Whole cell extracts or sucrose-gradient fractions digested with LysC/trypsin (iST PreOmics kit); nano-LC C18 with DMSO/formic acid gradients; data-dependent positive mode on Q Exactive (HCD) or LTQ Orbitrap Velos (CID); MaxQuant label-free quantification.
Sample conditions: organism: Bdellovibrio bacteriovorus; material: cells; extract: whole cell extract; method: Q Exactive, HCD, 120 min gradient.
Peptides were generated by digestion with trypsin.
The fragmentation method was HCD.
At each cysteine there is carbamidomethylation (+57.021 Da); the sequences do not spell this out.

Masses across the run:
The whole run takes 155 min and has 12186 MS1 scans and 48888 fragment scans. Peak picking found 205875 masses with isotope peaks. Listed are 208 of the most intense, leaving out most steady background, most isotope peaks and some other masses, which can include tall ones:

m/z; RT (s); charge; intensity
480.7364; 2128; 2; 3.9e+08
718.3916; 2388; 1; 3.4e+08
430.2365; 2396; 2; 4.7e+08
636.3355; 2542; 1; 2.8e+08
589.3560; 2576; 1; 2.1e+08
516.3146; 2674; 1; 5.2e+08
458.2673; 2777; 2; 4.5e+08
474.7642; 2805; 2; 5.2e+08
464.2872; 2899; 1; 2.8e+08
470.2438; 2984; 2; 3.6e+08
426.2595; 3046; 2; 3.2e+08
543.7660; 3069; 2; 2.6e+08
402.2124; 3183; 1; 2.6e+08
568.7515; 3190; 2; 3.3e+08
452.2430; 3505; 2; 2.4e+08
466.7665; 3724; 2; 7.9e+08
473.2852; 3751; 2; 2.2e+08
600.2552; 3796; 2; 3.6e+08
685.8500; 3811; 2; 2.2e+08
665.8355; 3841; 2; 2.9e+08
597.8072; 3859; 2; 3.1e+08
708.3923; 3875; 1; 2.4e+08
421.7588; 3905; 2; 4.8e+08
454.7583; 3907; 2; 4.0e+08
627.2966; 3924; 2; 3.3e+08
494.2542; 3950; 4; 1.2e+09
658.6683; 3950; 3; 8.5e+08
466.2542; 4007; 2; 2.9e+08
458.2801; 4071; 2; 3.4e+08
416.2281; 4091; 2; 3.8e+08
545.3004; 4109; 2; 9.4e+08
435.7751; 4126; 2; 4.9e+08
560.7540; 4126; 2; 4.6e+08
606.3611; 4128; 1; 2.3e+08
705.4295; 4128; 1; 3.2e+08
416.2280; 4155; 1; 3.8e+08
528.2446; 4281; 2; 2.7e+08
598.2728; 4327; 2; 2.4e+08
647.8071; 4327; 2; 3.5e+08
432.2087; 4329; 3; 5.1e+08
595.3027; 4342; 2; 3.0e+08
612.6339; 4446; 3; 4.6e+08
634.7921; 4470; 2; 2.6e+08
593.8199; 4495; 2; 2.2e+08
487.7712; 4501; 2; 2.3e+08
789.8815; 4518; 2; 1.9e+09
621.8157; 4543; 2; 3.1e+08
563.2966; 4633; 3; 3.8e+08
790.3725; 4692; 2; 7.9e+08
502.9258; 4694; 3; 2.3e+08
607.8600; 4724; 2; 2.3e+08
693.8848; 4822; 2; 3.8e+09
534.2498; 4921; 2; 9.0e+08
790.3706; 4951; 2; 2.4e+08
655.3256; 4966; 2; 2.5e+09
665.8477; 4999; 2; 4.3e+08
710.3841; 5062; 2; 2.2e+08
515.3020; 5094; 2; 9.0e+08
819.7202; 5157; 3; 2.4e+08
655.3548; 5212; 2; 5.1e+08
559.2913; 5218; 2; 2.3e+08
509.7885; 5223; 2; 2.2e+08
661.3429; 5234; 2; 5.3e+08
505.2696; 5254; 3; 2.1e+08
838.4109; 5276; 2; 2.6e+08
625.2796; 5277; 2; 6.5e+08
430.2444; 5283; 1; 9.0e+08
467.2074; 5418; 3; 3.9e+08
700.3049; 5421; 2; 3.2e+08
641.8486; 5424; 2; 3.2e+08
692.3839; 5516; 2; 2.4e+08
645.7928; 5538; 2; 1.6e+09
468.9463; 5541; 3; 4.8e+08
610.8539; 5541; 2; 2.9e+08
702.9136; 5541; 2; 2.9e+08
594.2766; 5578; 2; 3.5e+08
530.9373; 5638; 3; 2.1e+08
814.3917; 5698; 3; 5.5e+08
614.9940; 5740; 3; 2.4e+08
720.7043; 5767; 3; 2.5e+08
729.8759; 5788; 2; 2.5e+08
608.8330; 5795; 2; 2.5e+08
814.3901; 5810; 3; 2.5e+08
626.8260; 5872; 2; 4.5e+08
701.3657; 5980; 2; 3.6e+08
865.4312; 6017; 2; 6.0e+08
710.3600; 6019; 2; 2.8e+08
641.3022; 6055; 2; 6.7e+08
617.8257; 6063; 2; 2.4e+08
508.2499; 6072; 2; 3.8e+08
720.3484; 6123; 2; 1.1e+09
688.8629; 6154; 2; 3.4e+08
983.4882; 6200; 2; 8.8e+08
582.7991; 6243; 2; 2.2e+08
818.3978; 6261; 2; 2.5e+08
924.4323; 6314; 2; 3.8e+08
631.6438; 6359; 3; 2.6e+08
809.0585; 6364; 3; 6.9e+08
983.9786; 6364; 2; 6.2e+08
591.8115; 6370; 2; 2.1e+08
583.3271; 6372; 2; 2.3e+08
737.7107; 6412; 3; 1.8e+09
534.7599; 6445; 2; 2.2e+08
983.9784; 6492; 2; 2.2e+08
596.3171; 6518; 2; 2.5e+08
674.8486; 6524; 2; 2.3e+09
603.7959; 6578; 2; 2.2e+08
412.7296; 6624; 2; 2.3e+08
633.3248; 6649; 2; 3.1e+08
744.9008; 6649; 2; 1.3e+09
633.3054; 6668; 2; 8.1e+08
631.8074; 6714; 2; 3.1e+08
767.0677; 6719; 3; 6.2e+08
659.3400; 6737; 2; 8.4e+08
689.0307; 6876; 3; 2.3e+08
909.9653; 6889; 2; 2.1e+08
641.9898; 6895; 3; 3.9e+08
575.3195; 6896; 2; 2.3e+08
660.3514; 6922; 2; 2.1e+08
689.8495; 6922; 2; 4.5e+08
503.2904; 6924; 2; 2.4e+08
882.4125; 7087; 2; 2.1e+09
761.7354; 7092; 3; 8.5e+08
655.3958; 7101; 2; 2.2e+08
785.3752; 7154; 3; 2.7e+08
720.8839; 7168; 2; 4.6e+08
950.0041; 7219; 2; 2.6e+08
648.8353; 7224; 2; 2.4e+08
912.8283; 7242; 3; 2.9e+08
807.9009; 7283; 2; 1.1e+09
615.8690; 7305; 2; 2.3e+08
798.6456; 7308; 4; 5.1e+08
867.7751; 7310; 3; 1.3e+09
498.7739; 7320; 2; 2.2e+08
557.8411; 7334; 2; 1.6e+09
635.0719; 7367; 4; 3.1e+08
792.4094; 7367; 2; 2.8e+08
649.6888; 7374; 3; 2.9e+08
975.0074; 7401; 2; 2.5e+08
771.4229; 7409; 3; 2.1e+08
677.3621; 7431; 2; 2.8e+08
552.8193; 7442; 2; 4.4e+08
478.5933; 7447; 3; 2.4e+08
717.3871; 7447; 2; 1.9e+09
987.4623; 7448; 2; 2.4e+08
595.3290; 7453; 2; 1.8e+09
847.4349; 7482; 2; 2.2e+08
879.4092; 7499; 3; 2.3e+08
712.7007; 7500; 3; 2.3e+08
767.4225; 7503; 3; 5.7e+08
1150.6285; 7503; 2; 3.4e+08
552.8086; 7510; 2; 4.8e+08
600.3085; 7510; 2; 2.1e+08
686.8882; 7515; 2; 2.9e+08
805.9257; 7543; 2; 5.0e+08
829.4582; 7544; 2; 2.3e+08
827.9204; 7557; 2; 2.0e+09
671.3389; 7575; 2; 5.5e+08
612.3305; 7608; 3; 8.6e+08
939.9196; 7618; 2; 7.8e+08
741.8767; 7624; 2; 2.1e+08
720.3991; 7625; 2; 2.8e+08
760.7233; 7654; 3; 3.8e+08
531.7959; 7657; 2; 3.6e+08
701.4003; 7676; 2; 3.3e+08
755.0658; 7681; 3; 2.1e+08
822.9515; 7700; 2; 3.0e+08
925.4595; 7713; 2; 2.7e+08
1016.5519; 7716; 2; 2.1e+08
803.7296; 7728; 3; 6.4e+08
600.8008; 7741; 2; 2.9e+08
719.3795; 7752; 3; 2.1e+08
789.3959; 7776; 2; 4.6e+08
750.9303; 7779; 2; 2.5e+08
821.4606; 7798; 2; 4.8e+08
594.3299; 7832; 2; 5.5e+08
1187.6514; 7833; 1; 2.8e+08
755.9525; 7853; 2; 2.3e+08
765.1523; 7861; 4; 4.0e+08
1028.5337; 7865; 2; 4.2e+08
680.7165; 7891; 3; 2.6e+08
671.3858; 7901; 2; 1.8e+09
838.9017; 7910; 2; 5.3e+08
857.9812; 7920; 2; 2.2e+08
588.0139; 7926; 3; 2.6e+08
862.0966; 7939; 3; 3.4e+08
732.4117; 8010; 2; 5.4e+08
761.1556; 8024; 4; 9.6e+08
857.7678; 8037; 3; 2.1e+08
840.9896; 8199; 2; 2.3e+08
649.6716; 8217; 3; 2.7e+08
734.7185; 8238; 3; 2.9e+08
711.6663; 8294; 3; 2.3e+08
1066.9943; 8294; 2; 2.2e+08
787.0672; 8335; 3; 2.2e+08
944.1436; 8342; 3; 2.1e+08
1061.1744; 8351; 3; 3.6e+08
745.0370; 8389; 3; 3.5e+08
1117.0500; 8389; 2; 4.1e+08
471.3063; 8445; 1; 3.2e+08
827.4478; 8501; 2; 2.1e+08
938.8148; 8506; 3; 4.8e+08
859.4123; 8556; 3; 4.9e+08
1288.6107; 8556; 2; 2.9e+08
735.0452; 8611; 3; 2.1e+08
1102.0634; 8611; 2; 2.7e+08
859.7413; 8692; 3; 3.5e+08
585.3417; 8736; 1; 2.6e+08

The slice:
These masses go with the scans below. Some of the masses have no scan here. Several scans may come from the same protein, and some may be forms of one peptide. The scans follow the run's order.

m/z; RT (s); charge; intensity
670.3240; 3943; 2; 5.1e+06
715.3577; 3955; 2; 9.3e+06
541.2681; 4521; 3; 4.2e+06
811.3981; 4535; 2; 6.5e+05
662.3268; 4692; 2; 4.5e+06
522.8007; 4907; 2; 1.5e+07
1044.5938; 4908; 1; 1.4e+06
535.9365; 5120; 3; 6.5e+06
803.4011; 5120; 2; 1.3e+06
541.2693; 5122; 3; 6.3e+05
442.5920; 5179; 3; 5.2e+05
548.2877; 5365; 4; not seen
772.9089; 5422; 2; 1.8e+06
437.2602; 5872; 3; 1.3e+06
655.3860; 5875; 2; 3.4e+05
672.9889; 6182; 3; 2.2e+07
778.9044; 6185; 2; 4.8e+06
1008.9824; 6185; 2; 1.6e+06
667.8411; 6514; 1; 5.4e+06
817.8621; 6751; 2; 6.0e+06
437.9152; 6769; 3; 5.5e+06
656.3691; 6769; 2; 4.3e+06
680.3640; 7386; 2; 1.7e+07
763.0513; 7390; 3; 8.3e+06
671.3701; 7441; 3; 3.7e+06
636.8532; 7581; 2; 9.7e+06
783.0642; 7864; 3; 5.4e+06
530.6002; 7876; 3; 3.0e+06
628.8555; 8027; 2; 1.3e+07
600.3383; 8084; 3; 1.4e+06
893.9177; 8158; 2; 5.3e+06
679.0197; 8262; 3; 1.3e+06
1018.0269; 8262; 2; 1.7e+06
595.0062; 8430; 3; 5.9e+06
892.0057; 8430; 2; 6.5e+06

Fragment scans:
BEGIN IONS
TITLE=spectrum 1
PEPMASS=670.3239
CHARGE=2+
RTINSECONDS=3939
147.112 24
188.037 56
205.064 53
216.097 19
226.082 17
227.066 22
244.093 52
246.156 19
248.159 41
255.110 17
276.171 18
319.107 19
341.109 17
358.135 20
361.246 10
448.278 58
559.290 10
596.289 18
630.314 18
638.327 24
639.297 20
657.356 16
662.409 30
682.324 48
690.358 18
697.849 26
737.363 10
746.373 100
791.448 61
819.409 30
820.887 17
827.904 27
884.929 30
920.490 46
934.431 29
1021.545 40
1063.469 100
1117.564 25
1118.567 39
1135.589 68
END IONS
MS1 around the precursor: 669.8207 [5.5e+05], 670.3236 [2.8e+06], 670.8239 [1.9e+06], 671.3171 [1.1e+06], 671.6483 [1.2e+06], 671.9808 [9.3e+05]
Best match: GM(+15.99)NTEETLSLTK
Probability correct: 0.99
Protein: thymidine phosphorylase (pdp, Q6MGR7)
Fragment ions: y_1 +K 147.112; y_2 +T 248.159; y_3 +L 361.246; y_4 +S 448.278; y_6 +TL 662.409; y_7 +E 791.448; y_8 +E 920.490; y_9 +T 1021.545; y_10 +N 1135.589; b_2 +GM(+15.99) 205.064; b_3 +N 319.107; y_10-H2O 1117.564; y_10-NH3 1118.567; y_10-H2O++ 559.290; b_3-CH4SO 255.110; parent-CH4SO++ 638.327

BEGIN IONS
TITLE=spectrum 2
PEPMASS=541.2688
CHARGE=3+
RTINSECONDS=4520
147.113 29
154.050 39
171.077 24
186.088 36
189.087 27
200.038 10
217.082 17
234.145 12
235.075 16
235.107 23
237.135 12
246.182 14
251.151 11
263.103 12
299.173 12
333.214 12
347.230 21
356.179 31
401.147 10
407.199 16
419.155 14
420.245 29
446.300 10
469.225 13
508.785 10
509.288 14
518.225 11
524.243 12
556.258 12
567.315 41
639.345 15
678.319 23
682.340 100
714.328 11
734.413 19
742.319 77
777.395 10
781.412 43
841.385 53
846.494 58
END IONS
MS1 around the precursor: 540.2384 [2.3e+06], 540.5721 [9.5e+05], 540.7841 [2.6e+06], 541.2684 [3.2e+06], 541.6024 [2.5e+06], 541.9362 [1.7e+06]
Best match: AM(+15.99)LHSGEVVDFSSVK
Probability correct: 0.99
Protein: thymidine phosphorylase (pdp, Q6MGR7)
Fragment ions: y_1 +K 147.113; y_2 +V 246.182; y_3 +S 333.214; y_4 +S 420.245; y_5 +F 567.315; y_6 +D 682.340; y_7 +V 781.412; b_4 469.225; b_5 +S 556.258; b_7 +GE 742.319; b_8 +V 841.385; b_7-CH4SO 678.319; b_8-CH4SO 777.395; a_7 714.328; int(FS) 235.107; int(LH) 251.151; int(DF) 263.103

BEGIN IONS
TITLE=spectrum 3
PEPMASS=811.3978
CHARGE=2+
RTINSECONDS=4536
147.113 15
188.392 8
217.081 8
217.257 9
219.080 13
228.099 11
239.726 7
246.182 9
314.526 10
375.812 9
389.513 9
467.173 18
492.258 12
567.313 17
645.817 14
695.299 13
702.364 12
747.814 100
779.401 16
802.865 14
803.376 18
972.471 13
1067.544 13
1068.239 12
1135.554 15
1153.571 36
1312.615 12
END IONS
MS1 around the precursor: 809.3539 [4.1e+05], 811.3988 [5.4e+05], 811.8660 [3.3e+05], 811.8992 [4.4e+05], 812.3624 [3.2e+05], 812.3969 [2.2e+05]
Same neutral mass as scan 2, in a different charge state and at about the same time. The peaks in common include scan 2's y_1, y_2 and y_5.
Best match: AM(+15.99)LHSGEVVDFSSVK
Probability correct: 0.90
Protein: thymidine phosphorylase (pdp, Q6MGR7)
Fragment ions: y_1 +K 147.113; y_2 +V 246.182; y_5 +FSS 567.313; y_11 1153.571; y_12++ +H 645.817; y_13++ +L 702.364; b_2 +AM(+15.99) 219.080; y_11-H2O 1135.554; b_5-CH4SO 492.258; b_13-CH4SO 1312.615; parent-CH4SO++ 779.401

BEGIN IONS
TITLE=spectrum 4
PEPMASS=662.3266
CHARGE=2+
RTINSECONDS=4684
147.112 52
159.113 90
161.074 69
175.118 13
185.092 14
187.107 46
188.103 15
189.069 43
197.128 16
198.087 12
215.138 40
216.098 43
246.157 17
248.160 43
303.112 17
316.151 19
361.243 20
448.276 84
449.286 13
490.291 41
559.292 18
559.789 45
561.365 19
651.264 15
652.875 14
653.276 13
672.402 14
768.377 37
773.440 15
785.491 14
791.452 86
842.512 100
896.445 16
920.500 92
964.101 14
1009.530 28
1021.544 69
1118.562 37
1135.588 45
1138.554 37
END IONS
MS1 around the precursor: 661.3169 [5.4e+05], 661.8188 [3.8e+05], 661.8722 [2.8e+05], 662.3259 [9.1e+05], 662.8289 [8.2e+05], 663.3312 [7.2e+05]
Compared with scan 1, the neutral mass is about 15.99 Da lighter. The peaks in common include scan 1's y_1, y_2, y_3, y_4, y_7, y_8, y_9 and y_10. Moved by the same mass: scan 1's b_2 to 189.069, b_3 to 303.112.
Best match: GMNTEETLSLTK
Probability correct: 0.99
Protein: thymidine phosphorylase (pdp, Q6MGR7)
Fragment ions: y_1 +K 147.112; y_2 +T 248.160; y_3 +L 361.243; y_4 +S 448.276; y_5 +L 561.365; y_7 +ET 791.452; y_8 +E 920.500; y_9 +T 1021.544; y_10 +N 1135.588; b_2 +GM 189.069; b_3 +N 303.112; y_7-H2O 773.440; y_10-NH3 1118.562; y_10-H2O++ 559.292; y_10-NH3++ 559.789; a_2 161.074; int(NT-CO) 188.103; int(TL-H2O) 197.128; int(NT-H2O) 198.087; int(TL) 215.138; int(NT) 216.098

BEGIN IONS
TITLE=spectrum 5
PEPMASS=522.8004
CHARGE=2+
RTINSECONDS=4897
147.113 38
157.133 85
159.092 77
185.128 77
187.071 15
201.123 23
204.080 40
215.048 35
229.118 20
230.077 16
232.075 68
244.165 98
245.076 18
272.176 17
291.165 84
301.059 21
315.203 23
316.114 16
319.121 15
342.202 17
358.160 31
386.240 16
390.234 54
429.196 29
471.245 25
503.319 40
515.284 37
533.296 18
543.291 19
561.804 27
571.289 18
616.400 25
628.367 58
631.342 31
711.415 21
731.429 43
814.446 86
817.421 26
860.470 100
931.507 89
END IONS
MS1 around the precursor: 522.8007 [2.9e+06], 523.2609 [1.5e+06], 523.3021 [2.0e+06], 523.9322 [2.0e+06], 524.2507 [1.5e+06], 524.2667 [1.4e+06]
Best match: IAEDILVSGK
Probability correct: 0.99
Protein: thymidine phosphorylase (pdp, Q6MGR7)
Fragment ions: y_1 +K 147.113; y_3 +SG 291.165; y_4 +V 390.234; y_5 +L 503.319; y_6 +I 616.400; y_7 +D 731.429; y_8 +E 860.470; y_9 +A 931.507; b_2 +IA 185.128; b_4 +ED 429.196; a_2 157.133; int(DI-CO) 201.123; int(DI) 229.118; int(ED) 245.076; int(AED) 316.114; int(DIL) 342.202; int(EDI) 358.160; int(EDIL) 471.245
Further peaks fit a co-eluting peptide: ACWLEAAPK/2 at m/z 523.26, with b_2 232.075; y_2 244.165; y_3 315.203; y_4 386.240; y_5 515.284; y_6 628.367; y_7 814.446

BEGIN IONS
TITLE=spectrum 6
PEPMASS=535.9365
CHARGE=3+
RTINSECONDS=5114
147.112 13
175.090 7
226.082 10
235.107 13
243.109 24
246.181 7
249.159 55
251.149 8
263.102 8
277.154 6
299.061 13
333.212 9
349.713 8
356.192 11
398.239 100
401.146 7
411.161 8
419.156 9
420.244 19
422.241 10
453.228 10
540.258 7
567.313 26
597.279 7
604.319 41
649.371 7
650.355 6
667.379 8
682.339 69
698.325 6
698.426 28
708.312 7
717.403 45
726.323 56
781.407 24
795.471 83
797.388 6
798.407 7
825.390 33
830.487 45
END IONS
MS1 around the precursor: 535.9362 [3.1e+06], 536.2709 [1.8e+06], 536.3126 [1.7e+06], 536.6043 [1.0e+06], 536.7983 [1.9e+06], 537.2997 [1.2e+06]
Against scan 3, the neutral mass is about 15.99 Da lighter. Recurring here: that scan's y_1, y_2 and y_5.
Best match: AMLHSGEVVDFSSVK
Probability correct: 0.99
Protein: thymidine phosphorylase (pdp, Q6MGR7)
Fragment ions: y_1 +K 147.112; y_2 +V 246.181; y_3 +S 333.212; y_4 +S 420.244; y_5 +F 567.313; y_6 +D 682.339; y_7 +V 781.407; b_4 453.228; b_5 +S 540.258; b_6 +G 597.279; b_7 +E 726.323; b_8 +V 825.390; b_7-H2O 708.312; a_2 175.090; a_7 698.325; int(HSGE) 411.161
Further peaks fit a co-eluting peptide: NQLIGQFPR/2 at m/z 536.80, with b_2 243.109; b_3 356.192; y_5 604.319; y_6 717.403; y_7 830.487

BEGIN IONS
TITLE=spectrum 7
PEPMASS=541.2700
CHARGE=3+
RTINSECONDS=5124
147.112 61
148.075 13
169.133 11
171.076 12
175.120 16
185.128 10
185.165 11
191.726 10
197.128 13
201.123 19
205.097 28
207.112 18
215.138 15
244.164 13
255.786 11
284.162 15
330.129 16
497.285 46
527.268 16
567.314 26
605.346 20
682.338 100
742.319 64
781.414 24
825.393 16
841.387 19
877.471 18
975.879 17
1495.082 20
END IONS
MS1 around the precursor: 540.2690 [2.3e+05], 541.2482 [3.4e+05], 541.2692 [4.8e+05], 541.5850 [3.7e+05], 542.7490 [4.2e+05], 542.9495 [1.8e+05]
The same precursor as scan 2, but 10 min later. Shared peaks include that scan's b_7, b_8, y_1, y_5, y_6 and y_7.
Best match: AM(+15.99)LHSGEVVDFSSVK
Probability correct: 0.90
Protein: thymidine phosphorylase (pdp, Q6MGR7)
Fragment ions: y_1 +K 147.112; y_5 567.314; y_5++ 284.162; y_6 +D 682.338; y_7 +V 781.414; b_7 742.319; b_8 +V 841.387

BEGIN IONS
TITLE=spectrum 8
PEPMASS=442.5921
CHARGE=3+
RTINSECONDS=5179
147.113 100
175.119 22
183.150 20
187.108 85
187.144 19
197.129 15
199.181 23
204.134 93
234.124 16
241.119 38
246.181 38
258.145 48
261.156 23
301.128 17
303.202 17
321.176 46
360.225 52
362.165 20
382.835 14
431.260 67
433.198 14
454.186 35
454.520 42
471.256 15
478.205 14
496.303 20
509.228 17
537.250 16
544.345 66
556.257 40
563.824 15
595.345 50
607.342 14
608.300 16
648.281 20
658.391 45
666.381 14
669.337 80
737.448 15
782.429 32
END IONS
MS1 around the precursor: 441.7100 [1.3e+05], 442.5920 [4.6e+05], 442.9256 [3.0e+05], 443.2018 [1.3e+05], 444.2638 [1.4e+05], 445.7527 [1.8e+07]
Best match: LSAHM(+15.99)LLLAGVGK
Probability correct: 0.99
Protein: thymidine phosphorylase (pdp, Q6MGR7)
Fragment ions: y_1 +K 147.113; y_2 +G 204.134; y_3 +V 303.202; y_4 +G 360.225; y_5 +A 431.260; y_6 +L 544.345; b_5 556.257; b_6 +L 669.337; b_7 +L 782.429; y_2-NH3 187.108

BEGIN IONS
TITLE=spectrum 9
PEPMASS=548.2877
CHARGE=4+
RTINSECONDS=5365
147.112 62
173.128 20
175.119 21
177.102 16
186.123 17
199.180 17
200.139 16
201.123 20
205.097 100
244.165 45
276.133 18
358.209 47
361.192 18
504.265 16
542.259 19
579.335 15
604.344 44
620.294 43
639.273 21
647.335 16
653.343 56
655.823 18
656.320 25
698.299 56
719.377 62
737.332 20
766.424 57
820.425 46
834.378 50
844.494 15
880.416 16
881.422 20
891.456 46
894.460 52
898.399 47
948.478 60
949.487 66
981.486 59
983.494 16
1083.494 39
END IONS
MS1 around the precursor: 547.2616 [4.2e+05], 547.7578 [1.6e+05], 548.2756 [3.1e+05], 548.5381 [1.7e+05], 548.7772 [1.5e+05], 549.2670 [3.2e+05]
Best match: LSAHMLLLAGVGKNEEESYK as its M+1 isotope
Probability correct: 0.90
Protein: thymidine phosphorylase (pdp, Q6MGR7)
Fragment ions: y_1 +K 147.112; y_9 1083.494; y_11++ +GV 620.294; b_2 +LS 201.123; b_6 653.343; b_7 +L 766.424; a_2 173.128; a_3 244.165

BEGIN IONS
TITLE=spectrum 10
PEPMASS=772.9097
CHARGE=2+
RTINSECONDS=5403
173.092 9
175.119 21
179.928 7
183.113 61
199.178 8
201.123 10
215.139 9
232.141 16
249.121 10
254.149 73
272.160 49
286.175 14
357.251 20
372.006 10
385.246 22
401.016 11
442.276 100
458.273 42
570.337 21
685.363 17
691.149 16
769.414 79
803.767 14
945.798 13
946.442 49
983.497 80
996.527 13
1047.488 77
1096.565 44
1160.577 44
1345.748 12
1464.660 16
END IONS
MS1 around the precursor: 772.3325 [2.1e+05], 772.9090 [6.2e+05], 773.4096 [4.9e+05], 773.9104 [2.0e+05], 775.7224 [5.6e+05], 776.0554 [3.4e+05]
Best match: VTALLTNM(+15.99)DQPLGR
Probability correct: 0.99
Protein: thymidine phosphorylase (pdp, Q6MGR7)
Fragment ions: y_1 +R 175.119; y_2 +G 232.141; y_4 +PL 442.276; y_5 +Q 570.337; y_6 +D 685.363; y_8 +NM(+15.99) 946.442; y_9 +T 1047.488; y_10 +L 1160.577; b_2 +VT 201.123; b_3 +A 272.160; b_4 +L 385.246; b_2-H2O 183.113; b_3-H2O 254.149; a_4 357.251; int(TA) 173.092; int(LT) 215.139; int(TAL) 286.175

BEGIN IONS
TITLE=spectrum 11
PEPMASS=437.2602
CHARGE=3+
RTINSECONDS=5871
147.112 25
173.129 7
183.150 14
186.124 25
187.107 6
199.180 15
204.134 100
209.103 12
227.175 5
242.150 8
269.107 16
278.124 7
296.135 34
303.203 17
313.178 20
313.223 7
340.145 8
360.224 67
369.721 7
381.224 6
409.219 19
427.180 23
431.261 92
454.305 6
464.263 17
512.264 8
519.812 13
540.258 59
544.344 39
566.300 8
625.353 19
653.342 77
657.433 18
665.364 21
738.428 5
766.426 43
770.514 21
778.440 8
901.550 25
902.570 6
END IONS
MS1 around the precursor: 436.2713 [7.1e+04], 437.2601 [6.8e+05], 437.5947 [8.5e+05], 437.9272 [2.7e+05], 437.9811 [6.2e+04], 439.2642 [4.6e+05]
Compared with scan 8, this peptide measures about 16.00 Da lighter. The peaks in common include that scan's y_1, y_2, y_3, y_4, y_5 and y_6. Shifted by that mass: scan 8's b_5 to 540.258, b_6 to 653.342, b_7 to 766.426.
Best match: LSAHMLLLAGVGK
Probability correct: 0.99
Protein: thymidine phosphorylase (pdp, Q6MGR7)
Fragment ions: y_1 +K 147.112; y_2 +G 204.134; y_3 +V 303.203; y_4 +G 360.224; y_5 +A 431.261; y_6 +L 544.344; y_7 +L 657.433; y_8 +L 770.514; y_9 +M 901.550; y_10++ +H 519.812; b_4 409.219; b_5 +M 540.258; b_6 +L 653.342; b_7 +L 766.426; y_2-H2O 186.124; y_2-NH3 187.107; a_2 173.129; a_4 381.224; a_5 512.264; a_7 738.428; int(LL-CO) 199.180; int(AH) 209.103; int(LL) 227.175; int(LAG) 242.150; int(HM) 269.107; int(SAH-H2O) 278.124; int(SAH) 296.135; int(AHM) 340.145

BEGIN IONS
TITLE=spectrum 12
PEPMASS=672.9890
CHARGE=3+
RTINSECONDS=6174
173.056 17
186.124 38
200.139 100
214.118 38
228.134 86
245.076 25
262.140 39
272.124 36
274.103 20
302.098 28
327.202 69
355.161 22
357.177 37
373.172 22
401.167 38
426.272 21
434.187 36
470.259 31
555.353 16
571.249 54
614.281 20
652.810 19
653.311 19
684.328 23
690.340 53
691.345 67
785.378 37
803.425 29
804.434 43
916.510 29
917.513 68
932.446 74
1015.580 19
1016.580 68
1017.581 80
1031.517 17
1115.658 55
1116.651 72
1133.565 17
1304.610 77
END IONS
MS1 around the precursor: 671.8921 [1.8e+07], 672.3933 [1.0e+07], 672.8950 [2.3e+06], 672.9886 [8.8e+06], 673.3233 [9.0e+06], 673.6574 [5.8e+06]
Best match: VGDEVNVGDTVFTLHGDDK
Probability correct: 0.99
Protein: thymidine phosphorylase (pdp, Q6MGR7)
Fragment ions: y_2 +DK 262.140; y_4 +GD 434.187; y_5 +H 571.249; y_6 +L 684.328; y_7 +T 785.378; y_8 +F 932.446; y_9 +V 1031.517; y_12 +GDT 1304.610; y_12++ 652.810; b_3 +VGD 272.124; b_4 +E 401.167; b_6 +VN 614.281; a_4 373.172; int(GDT) 274.103; int(GDE) 302.098; y_12++ M+1 653.311
Further peaks fit a co-eluting peptide: NIVVIIPSTTER/2 at m/z 671.39, with b_2 228.134; b_3 327.202; b_4 426.272; y_6 690.340; y_7 803.425; y_8 916.510; y_9 1015.580

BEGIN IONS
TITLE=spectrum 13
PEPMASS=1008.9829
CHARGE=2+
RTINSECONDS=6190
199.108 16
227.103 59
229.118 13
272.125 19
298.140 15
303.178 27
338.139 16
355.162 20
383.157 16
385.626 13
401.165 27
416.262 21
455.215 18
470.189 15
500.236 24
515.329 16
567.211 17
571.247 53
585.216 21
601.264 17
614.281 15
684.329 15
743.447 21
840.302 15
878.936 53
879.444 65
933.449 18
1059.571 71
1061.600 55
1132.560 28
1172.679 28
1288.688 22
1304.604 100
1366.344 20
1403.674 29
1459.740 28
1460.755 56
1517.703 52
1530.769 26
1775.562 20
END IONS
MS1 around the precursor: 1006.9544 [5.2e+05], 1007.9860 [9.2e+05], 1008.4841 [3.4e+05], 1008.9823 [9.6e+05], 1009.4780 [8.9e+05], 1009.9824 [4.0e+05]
Same neutral mass as scan 12, in a different charge state and at about the same time. Shared peaks include scan 12's b_3, b_4, b_6, y_5, y_6 and y_12.
Best match: VGDEVNVGDTVFTLHGDDK
Probability correct: 0.90
Protein: thymidine phosphorylase (pdp, Q6MGR7)
Fragment ions: y_5 571.247; y_6 +L 684.329; y_10 1132.560; y_12 +GD 1304.604; y_13 +V 1403.674; y_14 +N 1517.703; b_3 +VGD 272.125; b_4 +E 401.165; b_5 +V 500.236; b_6 +N 614.281; b_4-H2O 383.157

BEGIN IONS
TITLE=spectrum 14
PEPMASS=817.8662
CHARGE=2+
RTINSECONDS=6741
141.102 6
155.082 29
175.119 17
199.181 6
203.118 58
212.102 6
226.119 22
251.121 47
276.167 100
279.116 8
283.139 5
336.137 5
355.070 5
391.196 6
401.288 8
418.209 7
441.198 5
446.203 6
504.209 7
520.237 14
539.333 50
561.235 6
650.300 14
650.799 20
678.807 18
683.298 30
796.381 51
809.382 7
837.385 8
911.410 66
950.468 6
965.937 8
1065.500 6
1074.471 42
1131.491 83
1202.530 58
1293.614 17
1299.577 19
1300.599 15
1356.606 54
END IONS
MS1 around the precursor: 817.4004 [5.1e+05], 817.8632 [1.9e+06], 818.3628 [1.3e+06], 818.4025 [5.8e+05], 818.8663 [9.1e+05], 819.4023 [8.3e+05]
Best match: FMGPAGYDLYEDTR
Probability correct: 0.90
Protein: thymidine phosphorylase (pdp, Q6MGR7)
Fragment ions: y_1 +R 175.119; y_2 +T 276.167; y_3 +D 391.196; y_4 +E 520.237; y_5 +Y 683.298; y_6 +L 796.381; y_7 +D 911.410; y_8 +Y 1074.471; y_9 +G 1131.491; y_10 +A 1202.530; y_11 +P 1299.577; y_11++ 650.300; y_12 +G 1356.606; y_12++ 678.807; b_2 +FM 279.116; b_3 +G 336.137; a_2 251.121; int(GP) 155.082; int(GPA) 226.119; int(GPAG) 283.139; int(PAGYD) 504.209; y_11++ M+1 650.799
Further peaks fit a co-eluting peptide: QTIDLDINEQSFGR/2 at m/z 818.40, with y_7 837.385; y_8 950.468; y_9 1065.500; y_11 1293.614

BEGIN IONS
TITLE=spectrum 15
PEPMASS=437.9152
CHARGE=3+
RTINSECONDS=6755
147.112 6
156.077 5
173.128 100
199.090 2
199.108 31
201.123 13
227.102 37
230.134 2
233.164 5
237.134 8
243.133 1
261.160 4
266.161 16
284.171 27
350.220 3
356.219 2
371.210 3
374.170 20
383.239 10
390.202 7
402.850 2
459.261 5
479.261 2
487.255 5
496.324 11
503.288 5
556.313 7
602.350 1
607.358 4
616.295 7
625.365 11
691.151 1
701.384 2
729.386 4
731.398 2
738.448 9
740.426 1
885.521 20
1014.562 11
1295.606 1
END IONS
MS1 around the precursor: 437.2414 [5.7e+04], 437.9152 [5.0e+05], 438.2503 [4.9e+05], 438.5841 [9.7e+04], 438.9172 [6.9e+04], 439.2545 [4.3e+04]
Best match: SLPEFIELVHK
Probability correct: 0.99
Protein: thymidine phosphorylase (pdp, Q6MGR7)
Fragment ions: y_1 +K 147.112; y_2 +H 284.171; y_3 +V 383.239; y_4 +L 496.324; y_5 +E 625.365; y_6 +I 738.448; y_7 +F 885.521; y_8 +E 1014.562; y_9++ +P 556.313; y_9+++ 371.210; b_2 +SL 201.123; y_2-H2O 266.161; y_5-H2O 607.358; a_2 173.128; int(PE-CO) 199.108; int(PE) 227.102; int(FI-CO) 233.164; int(VH) 237.134; int(IE) 243.133; int(FI) 261.160; int(LVH) 350.220; int(IEL) 356.219; int(PEF) 374.170; int(EFI) 390.202; int(ELVH) 479.261; int(LPEF) 487.255; int(FIEL) 503.288; int(PEFIE) 616.295

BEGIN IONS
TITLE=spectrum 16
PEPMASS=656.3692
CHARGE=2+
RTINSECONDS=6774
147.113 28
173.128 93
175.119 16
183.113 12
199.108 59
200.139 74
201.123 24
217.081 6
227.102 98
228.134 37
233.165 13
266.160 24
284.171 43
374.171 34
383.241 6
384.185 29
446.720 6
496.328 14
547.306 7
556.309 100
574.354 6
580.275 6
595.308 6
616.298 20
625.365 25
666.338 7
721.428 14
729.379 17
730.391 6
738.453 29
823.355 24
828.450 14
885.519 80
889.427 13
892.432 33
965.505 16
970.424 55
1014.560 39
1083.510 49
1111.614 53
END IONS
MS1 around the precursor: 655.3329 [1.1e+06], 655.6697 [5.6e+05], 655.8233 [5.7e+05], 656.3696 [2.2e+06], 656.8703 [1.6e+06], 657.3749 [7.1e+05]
The same neutral mass as scan 15, in a different charge state and at about the same time. Shared peaks include scan 15's y_2, y_3, y_4, y_5, y_6, y_7, y_8 and y_9++.
Best match: SLPEFIELVHK
Probability correct: 0.99
Protein: thymidine phosphorylase (pdp, Q6MGR7)
Fragment ions: y_1 +K 147.113; y_2 +H 284.171; y_3 +V 383.241; y_4 +L 496.328; y_5 +E 625.365; y_6 +I 738.453; y_7 +F 885.519; y_8 +E 1014.560; y_9 +P 1111.614; y_9++ 556.309; b_2 +SL 201.123; y_2-H2O 266.160; y_6-NH3 721.428; y_9-H2O++ 547.306; b_2-H2O 183.113; a_2 173.128; int(PE-CO) 199.108; int(PE) 227.102; int(PEF) 374.171; int(PEFIE) 616.298; int(PEFIEL) 729.379
Further peaks fit a co-eluting peptide: NIIFNEFEER/2 at m/z 655.82, with y_1 175.119; b_2 228.134; y_4 580.275; y_6 823.355; y_7 970.424; y_8 1083.510

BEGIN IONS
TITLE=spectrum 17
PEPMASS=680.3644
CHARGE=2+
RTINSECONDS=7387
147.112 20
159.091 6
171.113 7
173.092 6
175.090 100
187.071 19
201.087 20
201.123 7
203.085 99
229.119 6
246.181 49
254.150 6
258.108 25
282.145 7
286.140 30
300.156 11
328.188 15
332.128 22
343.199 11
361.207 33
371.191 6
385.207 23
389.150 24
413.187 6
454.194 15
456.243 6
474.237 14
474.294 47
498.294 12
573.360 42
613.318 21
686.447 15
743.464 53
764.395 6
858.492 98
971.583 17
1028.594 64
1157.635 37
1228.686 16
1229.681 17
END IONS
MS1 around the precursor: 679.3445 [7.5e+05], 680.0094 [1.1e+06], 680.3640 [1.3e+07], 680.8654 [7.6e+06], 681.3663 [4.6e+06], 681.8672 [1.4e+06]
Best match: MAEGIDGLVLDVK
Probability correct: 0.99
Protein: thymidine phosphorylase (pdp, Q6MGR7)
Fragment ions: y_1 +K 147.112; y_2 +V 246.181; y_3 +D 361.207; y_4 +L 474.294; y_5 +V 573.360; y_6 +L 686.447; y_7 +G 743.464; y_8 +D 858.492; y_9 +I 971.583; y_10 +G 1028.594; y_11 +E 1157.635; y_12 +A 1228.686; b_2 +MA 203.085; b_3 +E 332.128; b_4 +G 389.150; y_3-H2O 343.199; a_2 175.090; int(GI) 171.113; int(AE-CO) 173.092; int(EG) 187.071; int(AE) 201.087; int(ID-CO) 201.123; int(ID) 229.119; int(AEG) 258.108; int(EGI-H2O) 282.145; int(GID) 286.140; int(EGI) 300.156; int(VLD) 328.188; int(AEGI) 371.191; int(DGLV) 385.207; y_12 M+1 1229.681

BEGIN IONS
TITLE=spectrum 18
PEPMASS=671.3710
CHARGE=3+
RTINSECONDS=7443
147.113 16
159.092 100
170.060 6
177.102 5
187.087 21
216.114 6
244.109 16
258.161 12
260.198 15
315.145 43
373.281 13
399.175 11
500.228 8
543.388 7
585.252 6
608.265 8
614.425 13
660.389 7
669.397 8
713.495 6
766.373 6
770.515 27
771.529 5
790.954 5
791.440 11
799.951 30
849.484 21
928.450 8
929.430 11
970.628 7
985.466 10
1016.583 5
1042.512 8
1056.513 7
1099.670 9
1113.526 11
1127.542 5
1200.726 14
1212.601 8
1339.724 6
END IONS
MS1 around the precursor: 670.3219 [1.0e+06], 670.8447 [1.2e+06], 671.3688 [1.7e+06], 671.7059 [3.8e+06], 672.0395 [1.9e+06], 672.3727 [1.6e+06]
Best match: AGWVGGFHTESIGVAGILIK
Probability correct: 0.99
Protein: thymidine phosphorylase (pdp, Q6MGR7)
Fragment ions: y_1 +K 147.113; y_2 +I 260.198; y_3 +L 373.281; y_5 +GI 543.388; y_6 +A 614.425; y_7 +V 713.495; y_8 +G 770.515; y_10 +SI 970.628; y_11 +E 1099.670; y_12 +T 1200.726; y_13++ +H 669.397; y_16++ +GGF 799.951; y_17++ +V 849.484; b_3 +AGW 315.145; y_13-H2O++ 660.389; y_16-NH3++ 791.440; int(GW-CO) 216.114; int(GW) 244.109; W immonium 159.092

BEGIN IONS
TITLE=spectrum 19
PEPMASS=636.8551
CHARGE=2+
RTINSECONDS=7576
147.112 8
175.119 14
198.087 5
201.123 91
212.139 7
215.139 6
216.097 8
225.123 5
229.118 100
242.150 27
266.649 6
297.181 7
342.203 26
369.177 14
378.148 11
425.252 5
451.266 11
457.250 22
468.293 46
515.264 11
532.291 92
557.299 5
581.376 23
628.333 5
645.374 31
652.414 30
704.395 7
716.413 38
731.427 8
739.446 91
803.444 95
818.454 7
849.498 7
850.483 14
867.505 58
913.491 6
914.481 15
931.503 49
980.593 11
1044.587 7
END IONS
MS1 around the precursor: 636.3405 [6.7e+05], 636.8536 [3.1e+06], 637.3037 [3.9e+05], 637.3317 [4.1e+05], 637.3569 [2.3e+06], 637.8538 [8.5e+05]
Best match: DLLQSALPM(+15.99)LR
Probability correct: 0.99
Protein: thymidine phosphorylase (pdp, Q6MGR7)
Fragment ions: y_1 +R 175.119; y_4 +PM(+15.99)L 532.291; y_5 +L 645.374; y_6 +A 716.413; y_7 +S 803.444; y_8 +Q 931.503; y_9 +L 1044.587; b_2 +DL 229.118; b_3 +L 342.203; b_5 +QS 557.299; b_6 +A 628.333; y_4-CH4SO 468.293; y_4-NH3 515.264; y_5-CH4SO 581.376; y_6-CH4SO 652.414; y_7-CH4SO 739.446; y_8-CH4SO 867.505; y_8-H2O 913.491; y_8-NH3 914.481; y_8-H2O++ 457.250; y_9-CH4SO 980.593; a_2 201.123; int(QS-H2O) 198.087; int(QS) 216.097; int(LQ) 242.150

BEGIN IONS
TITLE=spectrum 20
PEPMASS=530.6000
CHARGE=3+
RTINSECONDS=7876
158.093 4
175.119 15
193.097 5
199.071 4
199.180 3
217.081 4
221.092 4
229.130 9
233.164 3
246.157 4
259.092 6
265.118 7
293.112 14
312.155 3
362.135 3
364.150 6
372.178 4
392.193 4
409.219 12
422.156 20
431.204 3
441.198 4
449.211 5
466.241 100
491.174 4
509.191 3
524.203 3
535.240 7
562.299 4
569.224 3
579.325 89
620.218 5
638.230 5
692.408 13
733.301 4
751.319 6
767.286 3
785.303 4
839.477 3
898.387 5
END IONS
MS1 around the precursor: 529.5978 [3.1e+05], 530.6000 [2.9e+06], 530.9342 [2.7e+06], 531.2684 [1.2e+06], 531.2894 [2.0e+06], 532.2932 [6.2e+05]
Best match: YEEISEFILGYAR
Probability correct: 0.99
Protein: thymidine phosphorylase (pdp, Q6MGR7)
Fragment ions: y_1 +R 175.119; y_2 +A 246.157; y_3 +Y 409.219; y_4 +G 466.241; y_5 +L 579.325; y_6 +I 692.408; y_7 +F 839.477; b_2 +YE 293.112; b_3 +E 422.156; b_4 +I 535.240; b_6 +SE 751.319; b_7 +F 898.387; y_1-NH3 158.093; y_2-NH3 229.130; y_3-NH3 392.193; y_4-NH3 449.211; y_5-NH3 562.299; b_6-H2O 733.301; a_2 265.118; int(GY-CO) 193.097; int(SE-H2O) 199.071; int(SE) 217.081; int(GY) 221.092; int(EE) 259.092; int(SEF) 364.150; int(EEI) 372.178

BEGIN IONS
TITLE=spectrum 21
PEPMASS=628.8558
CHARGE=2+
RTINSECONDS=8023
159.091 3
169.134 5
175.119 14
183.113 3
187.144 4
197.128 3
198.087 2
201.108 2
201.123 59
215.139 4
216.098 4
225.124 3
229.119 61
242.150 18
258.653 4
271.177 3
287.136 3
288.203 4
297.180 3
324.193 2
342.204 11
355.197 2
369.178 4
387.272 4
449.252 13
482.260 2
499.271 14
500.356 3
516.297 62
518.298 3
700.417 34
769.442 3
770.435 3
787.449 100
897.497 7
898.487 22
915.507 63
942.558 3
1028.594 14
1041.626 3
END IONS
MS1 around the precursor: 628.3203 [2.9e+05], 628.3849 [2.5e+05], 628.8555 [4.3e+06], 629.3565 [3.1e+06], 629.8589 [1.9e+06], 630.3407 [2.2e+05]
Compared with scan 19, the neutral mass is about 16.00 Da lighter. Shared peaks include that scan's b_2, b_3 and y_1. Shifted by that mass: that scan's y_4 to 516.297, y_6 to 700.417, y_7 to 787.449, y_8 to 915.507, y_9 to 1028.594.
Best match: DLLQSALPMLR
Probability correct: 0.99
Protein: thymidine phosphorylase (pdp, Q6MGR7)
Fragment ions: y_1 +R 175.119; y_2 +L 288.203; y_4 +PM 516.297; y_6 +AL 700.417; y_7 +S 787.449; y_8 +Q 915.507; y_9 +L 1028.594; b_2 +DL 229.119; b_3 +L 342.204; y_2-NH3 271.177; y_4-NH3 499.271; y_7-H2O 769.442; y_8-H2O 897.497; y_8-NH3 898.487; y_8-H2O++ 449.252; b_3-H2O 324.193; a_2 201.123; int(QS-H2O) 198.087; int(QS) 216.098; int(LQ) 242.150; int(QSA) 287.136

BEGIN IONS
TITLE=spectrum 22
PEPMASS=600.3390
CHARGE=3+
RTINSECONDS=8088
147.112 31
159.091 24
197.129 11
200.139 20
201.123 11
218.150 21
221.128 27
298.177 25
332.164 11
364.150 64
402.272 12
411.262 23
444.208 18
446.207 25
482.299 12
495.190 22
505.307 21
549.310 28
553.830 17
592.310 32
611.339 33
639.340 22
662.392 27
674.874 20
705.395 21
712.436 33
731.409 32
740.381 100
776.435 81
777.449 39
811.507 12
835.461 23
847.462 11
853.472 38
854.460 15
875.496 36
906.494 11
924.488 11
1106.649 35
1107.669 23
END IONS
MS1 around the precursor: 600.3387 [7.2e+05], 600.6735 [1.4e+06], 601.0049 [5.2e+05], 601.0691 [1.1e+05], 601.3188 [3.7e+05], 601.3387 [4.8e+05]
Best match: TPVLAEELAVNLM(+15.99)AIAK
Probability correct: 0.99
Protein: thymidine phosphorylase (pdp, Q6MGR7)
Fragment ions: y_1 +K 147.112; y_2 +A 218.150; y_4 +AI 402.272; y_5 +M(+15.99) 549.310; y_6 +L 662.392; y_7 +N 776.435; y_8 +V 875.496; b_3 +TPV 298.177; b_4 +L 411.262; b_5 +A 482.299; b_6 +E 611.339; b_7 +E 740.381; b_8 +L 853.472; y_2-H2O 200.139; y_2-NH3 201.123; y_7-CH4SO 712.436; y_8-CH4SO 811.507; b_8-H2O 835.461; b_9-H2O 906.494; int(PV) 197.129; int(LM(+15.99)A) 332.164; int(NLM(+15.99)A) 446.207; int(PVLAEE) 639.340

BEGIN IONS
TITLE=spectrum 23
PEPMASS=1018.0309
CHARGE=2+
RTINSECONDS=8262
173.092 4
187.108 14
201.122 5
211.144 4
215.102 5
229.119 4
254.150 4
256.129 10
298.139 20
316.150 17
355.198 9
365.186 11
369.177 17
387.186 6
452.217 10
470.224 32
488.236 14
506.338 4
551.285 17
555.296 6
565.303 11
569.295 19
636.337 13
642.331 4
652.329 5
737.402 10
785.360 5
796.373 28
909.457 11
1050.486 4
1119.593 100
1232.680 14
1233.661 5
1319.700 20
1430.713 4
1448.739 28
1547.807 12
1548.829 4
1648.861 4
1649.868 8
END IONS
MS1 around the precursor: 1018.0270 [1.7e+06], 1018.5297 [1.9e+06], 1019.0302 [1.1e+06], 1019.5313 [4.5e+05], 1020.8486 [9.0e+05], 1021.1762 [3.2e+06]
Best match: DVTATVESLPLICASIMSK
Probability correct: 0.99
Protein: thymidine phosphorylase (pdp, Q6MGR7)
Fragment ions: y_3 +MSK 365.186; y_5 +SI 565.303; y_6 +A 636.337; y_7 +C 796.373; y_8 +I 909.457; y_10 +PL 1119.593; y_11 +L 1232.680; y_12 +S 1319.700; y_13 +E 1448.739; y_14 +V 1547.807; y_15 +T 1648.861; b_2 +DV 215.102; b_3 +T 316.150; b_4 +A 387.186; b_5 +T 488.236; y_10-H2O++ 551.285; y_13-H2O 1430.713; b_3-H2O 298.139; b_4-H2O 369.177; b_5-H2O 470.224; b_6-H2O 569.295; b_8-H2O 785.360; a_2 187.108; int(TA) 173.092; int(VT) 201.122; int(LP) 211.144; int(VE) 229.119; int(PLICA) 555.296; int(PLICAS) 642.331

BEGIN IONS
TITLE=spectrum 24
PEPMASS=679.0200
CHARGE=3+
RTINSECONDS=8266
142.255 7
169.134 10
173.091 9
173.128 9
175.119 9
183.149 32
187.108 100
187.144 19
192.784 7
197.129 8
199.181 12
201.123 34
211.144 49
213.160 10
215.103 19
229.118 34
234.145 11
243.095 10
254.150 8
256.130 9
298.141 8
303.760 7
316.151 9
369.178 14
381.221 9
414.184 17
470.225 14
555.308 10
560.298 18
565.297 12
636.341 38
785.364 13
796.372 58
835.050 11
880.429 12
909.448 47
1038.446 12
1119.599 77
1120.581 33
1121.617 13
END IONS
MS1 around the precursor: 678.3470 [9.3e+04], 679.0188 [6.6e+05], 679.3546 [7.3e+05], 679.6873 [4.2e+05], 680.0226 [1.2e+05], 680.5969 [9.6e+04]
Same neutral mass as scan 23, in a different charge state and at about the same time. The peaks in common include scan 23's b_2, b_3, y_5, y_6, y_7, y_8 and y_10.
Best match: DVTATVESLPLICASIMSK
Probability correct: 0.90
Protein: thymidine phosphorylase (pdp, Q6MGR7)
Fragment ions: y_2 +SK 234.145; y_5 +SIM 565.297; y_6 +A 636.341; y_7 +C 796.372; y_8 +I 909.448; y_10 +PL 1119.599; y_10++ 560.298; b_2 +DV 215.103; b_3 +T 316.151; b_3-H2O 298.141; b_4-H2O 369.178; b_5-H2O 470.225; b_8-H2O 785.364; a_2 187.108; int(TA) 173.091; int(VT-CO) 173.128; int(LP-CO) 183.149; int(VT) 201.123; int(LP) 211.144; int(VE) 229.118

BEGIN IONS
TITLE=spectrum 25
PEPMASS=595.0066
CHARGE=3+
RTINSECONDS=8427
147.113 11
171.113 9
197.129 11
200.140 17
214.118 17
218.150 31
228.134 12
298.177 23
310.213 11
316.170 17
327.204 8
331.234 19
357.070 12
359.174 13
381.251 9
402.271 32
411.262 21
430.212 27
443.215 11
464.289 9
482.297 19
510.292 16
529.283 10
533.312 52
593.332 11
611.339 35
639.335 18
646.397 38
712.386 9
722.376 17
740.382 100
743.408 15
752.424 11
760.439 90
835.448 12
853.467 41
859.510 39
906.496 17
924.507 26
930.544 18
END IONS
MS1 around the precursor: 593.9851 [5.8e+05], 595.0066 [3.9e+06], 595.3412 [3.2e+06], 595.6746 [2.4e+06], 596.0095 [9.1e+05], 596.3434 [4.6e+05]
Compared with scan 22, this peptide measures about 16.00 Da lighter. The peaks in common include that scan's b_4, b_5, b_6, b_7, b_8, y_1, y_2 and y_4. Moved by the same mass: that scan's y_5 to 533.312, y_6 to 646.397, y_7 to 760.439, y_8 to 859.510.
Best match: TPVLAEELAVNLMAIAK
Probability correct: 0.99
Protein: thymidine phosphorylase (pdp, Q6MGR7)
Fragment ions: y_1 +K 147.113; y_2 +A 218.150; y_3 +I 331.234; y_4 +A 402.271; y_5 +M 533.312; y_6 +L 646.397; y_7 +N 760.439; y_8 +V 859.510; y_9 +A 930.544; b_3 +TPV 298.177; b_4 +L 411.262; b_5 +A 482.297; b_6 +E 611.339; b_7 +E 740.382; b_8 +L 853.467; b_9 +A 924.507; y_2-H2O 200.140; b_5-H2O 464.289; b_6-H2O 593.332; b_7-H2O 722.376; b_8-H2O 835.448; b_9-H2O 906.496; a_2 171.113; a_7 712.386; int(PV) 197.129; int(VN) 214.118; int(NL) 228.134; int(PVL) 310.213; int(LMA) 316.170; int(VNL) 327.204; int(NLM) 359.174; int(PVLA) 381.251; int(NLMA) 430.212; int(LAEE) 443.215; int(PVLAE) 510.292; int(PVLAEE) 639.335

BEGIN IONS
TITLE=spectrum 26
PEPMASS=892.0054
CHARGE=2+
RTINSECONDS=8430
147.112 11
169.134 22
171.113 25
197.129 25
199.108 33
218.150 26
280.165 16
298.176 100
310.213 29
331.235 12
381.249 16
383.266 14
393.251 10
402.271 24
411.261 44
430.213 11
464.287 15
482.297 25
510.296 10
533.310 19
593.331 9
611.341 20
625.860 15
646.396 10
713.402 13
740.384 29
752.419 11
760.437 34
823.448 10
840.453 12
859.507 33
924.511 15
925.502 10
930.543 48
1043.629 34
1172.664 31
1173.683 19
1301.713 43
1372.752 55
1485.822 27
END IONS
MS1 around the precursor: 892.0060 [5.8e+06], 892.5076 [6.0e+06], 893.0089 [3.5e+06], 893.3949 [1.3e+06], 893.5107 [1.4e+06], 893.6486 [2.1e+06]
Same neutral mass as scan 25, at another charge and at about the same time. The peaks in common include that scan's y_2, y_3, y_4, y_5, y_6, y_7, y_8 and y_9.
Best match: TPVLAEELAVNLMAIAK
Probability correct: 0.99
Protein: thymidine phosphorylase (pdp, Q6MGR7)
Fragment ions: y_1 +K 147.112; y_2 +A 218.150; y_3 +I 331.235; y_4 +A 402.271; y_5 +M 533.310; y_6 +L 646.396; y_7 +N 760.437; y_8 +V 859.507; y_9 +A 930.543; y_10 +L 1043.629; y_11 +E 1172.664; y_12 +E 1301.713; y_13 +A 1372.752; y_14 +L 1485.822; b_2 +TP 199.108; b_3 +V 298.176; b_4 +L 411.261; b_5 +A 482.297; b_6 +E 611.341; b_7 +E 740.384; b_9 +LA 924.511; b_3-H2O 280.165; b_4-H2O 393.251; b_5-H2O 464.287; b_6-H2O 593.331; a_2 171.113; a_4 383.266; int(PV-CO) 169.134; int(PV) 197.129; int(PVL) 310.213; int(PVLA) 381.249; int(NLMA) 430.213; int(PVLAE) 510.296

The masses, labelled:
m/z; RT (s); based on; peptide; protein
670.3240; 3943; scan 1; GM(+15.99)NTEETLSLTK; pdp
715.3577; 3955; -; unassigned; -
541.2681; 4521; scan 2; AM(+15.99)LHSGEVVDFSSVK; pdp
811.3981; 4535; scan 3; AM(+15.99)LHSGEVVDFSSVK; pdp
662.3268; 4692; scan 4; GMNTEETLSLTK; pdp
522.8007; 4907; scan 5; IAEDILVSGK; pdp
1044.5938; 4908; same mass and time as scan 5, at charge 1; IAEDILVSGK; pdp
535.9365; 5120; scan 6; AMLHSGEVVDFSSVK; pdp
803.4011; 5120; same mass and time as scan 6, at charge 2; AMLHSGEVVDFSSVK; pdp
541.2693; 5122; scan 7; AM(+15.99)LHSGEVVDFSSVK; pdp
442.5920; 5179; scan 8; LSAHM(+15.99)LLLAGVGK; pdp
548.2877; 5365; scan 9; LSAHMLLLAGVGKNEEESYK as its M+1 isotope; pdp
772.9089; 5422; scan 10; VTALLTNM(+15.99)DQPLGR; pdp
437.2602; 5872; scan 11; LSAHMLLLAGVGK; pdp
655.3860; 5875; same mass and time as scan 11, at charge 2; LSAHMLLLAGVGK; pdp
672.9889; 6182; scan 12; VGDEVNVGDTVFTLHGDDK; pdp
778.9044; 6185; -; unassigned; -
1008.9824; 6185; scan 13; VGDEVNVGDTVFTLHGDDK; pdp
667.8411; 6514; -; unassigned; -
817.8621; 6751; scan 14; FMGPAGYDLYEDTR; pdp
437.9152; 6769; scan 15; SLPEFIELVHK; pdp
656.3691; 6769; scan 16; SLPEFIELVHK; pdp
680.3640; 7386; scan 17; MAEGIDGLVLDVK; pdp
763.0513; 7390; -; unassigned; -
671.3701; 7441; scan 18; AGWVGGFHTESIGVAGILIK; pdp
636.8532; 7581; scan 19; DLLQSALPM(+15.99)LR; pdp
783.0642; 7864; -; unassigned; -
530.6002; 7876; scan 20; YEEISEFILGYAR; pdp
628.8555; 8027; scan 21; DLLQSALPMLR; pdp
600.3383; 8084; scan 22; TPVLAEELAVNLM(+15.99)AIAK; pdp
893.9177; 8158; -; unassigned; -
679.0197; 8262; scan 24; DVTATVESLPLICASIMSK; pdp
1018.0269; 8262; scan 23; DVTATVESLPLICASIMSK; pdp
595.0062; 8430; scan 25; TPVLAEELAVNLMAIAK; pdp
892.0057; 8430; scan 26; TPVLAEELAVNLMAIAK; pdp

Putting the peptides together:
- Scans 1, 2, 3, 4, 5, 6, 7, 8, 9, 10, 11, 12, 13, 14, 15, 16, 17, 18, 19, 20, 21, 22, 23, 24, 25 and 26: 15 peptides of thymidine phosphorylase (pdp, Q6MGR7). These scans cover residues 20-32, 51-77, 137-147, 171-189, 191-203, 212-228, 234-247, 267-280, 286-315, 348-367 and 389-418 of its 439 residues.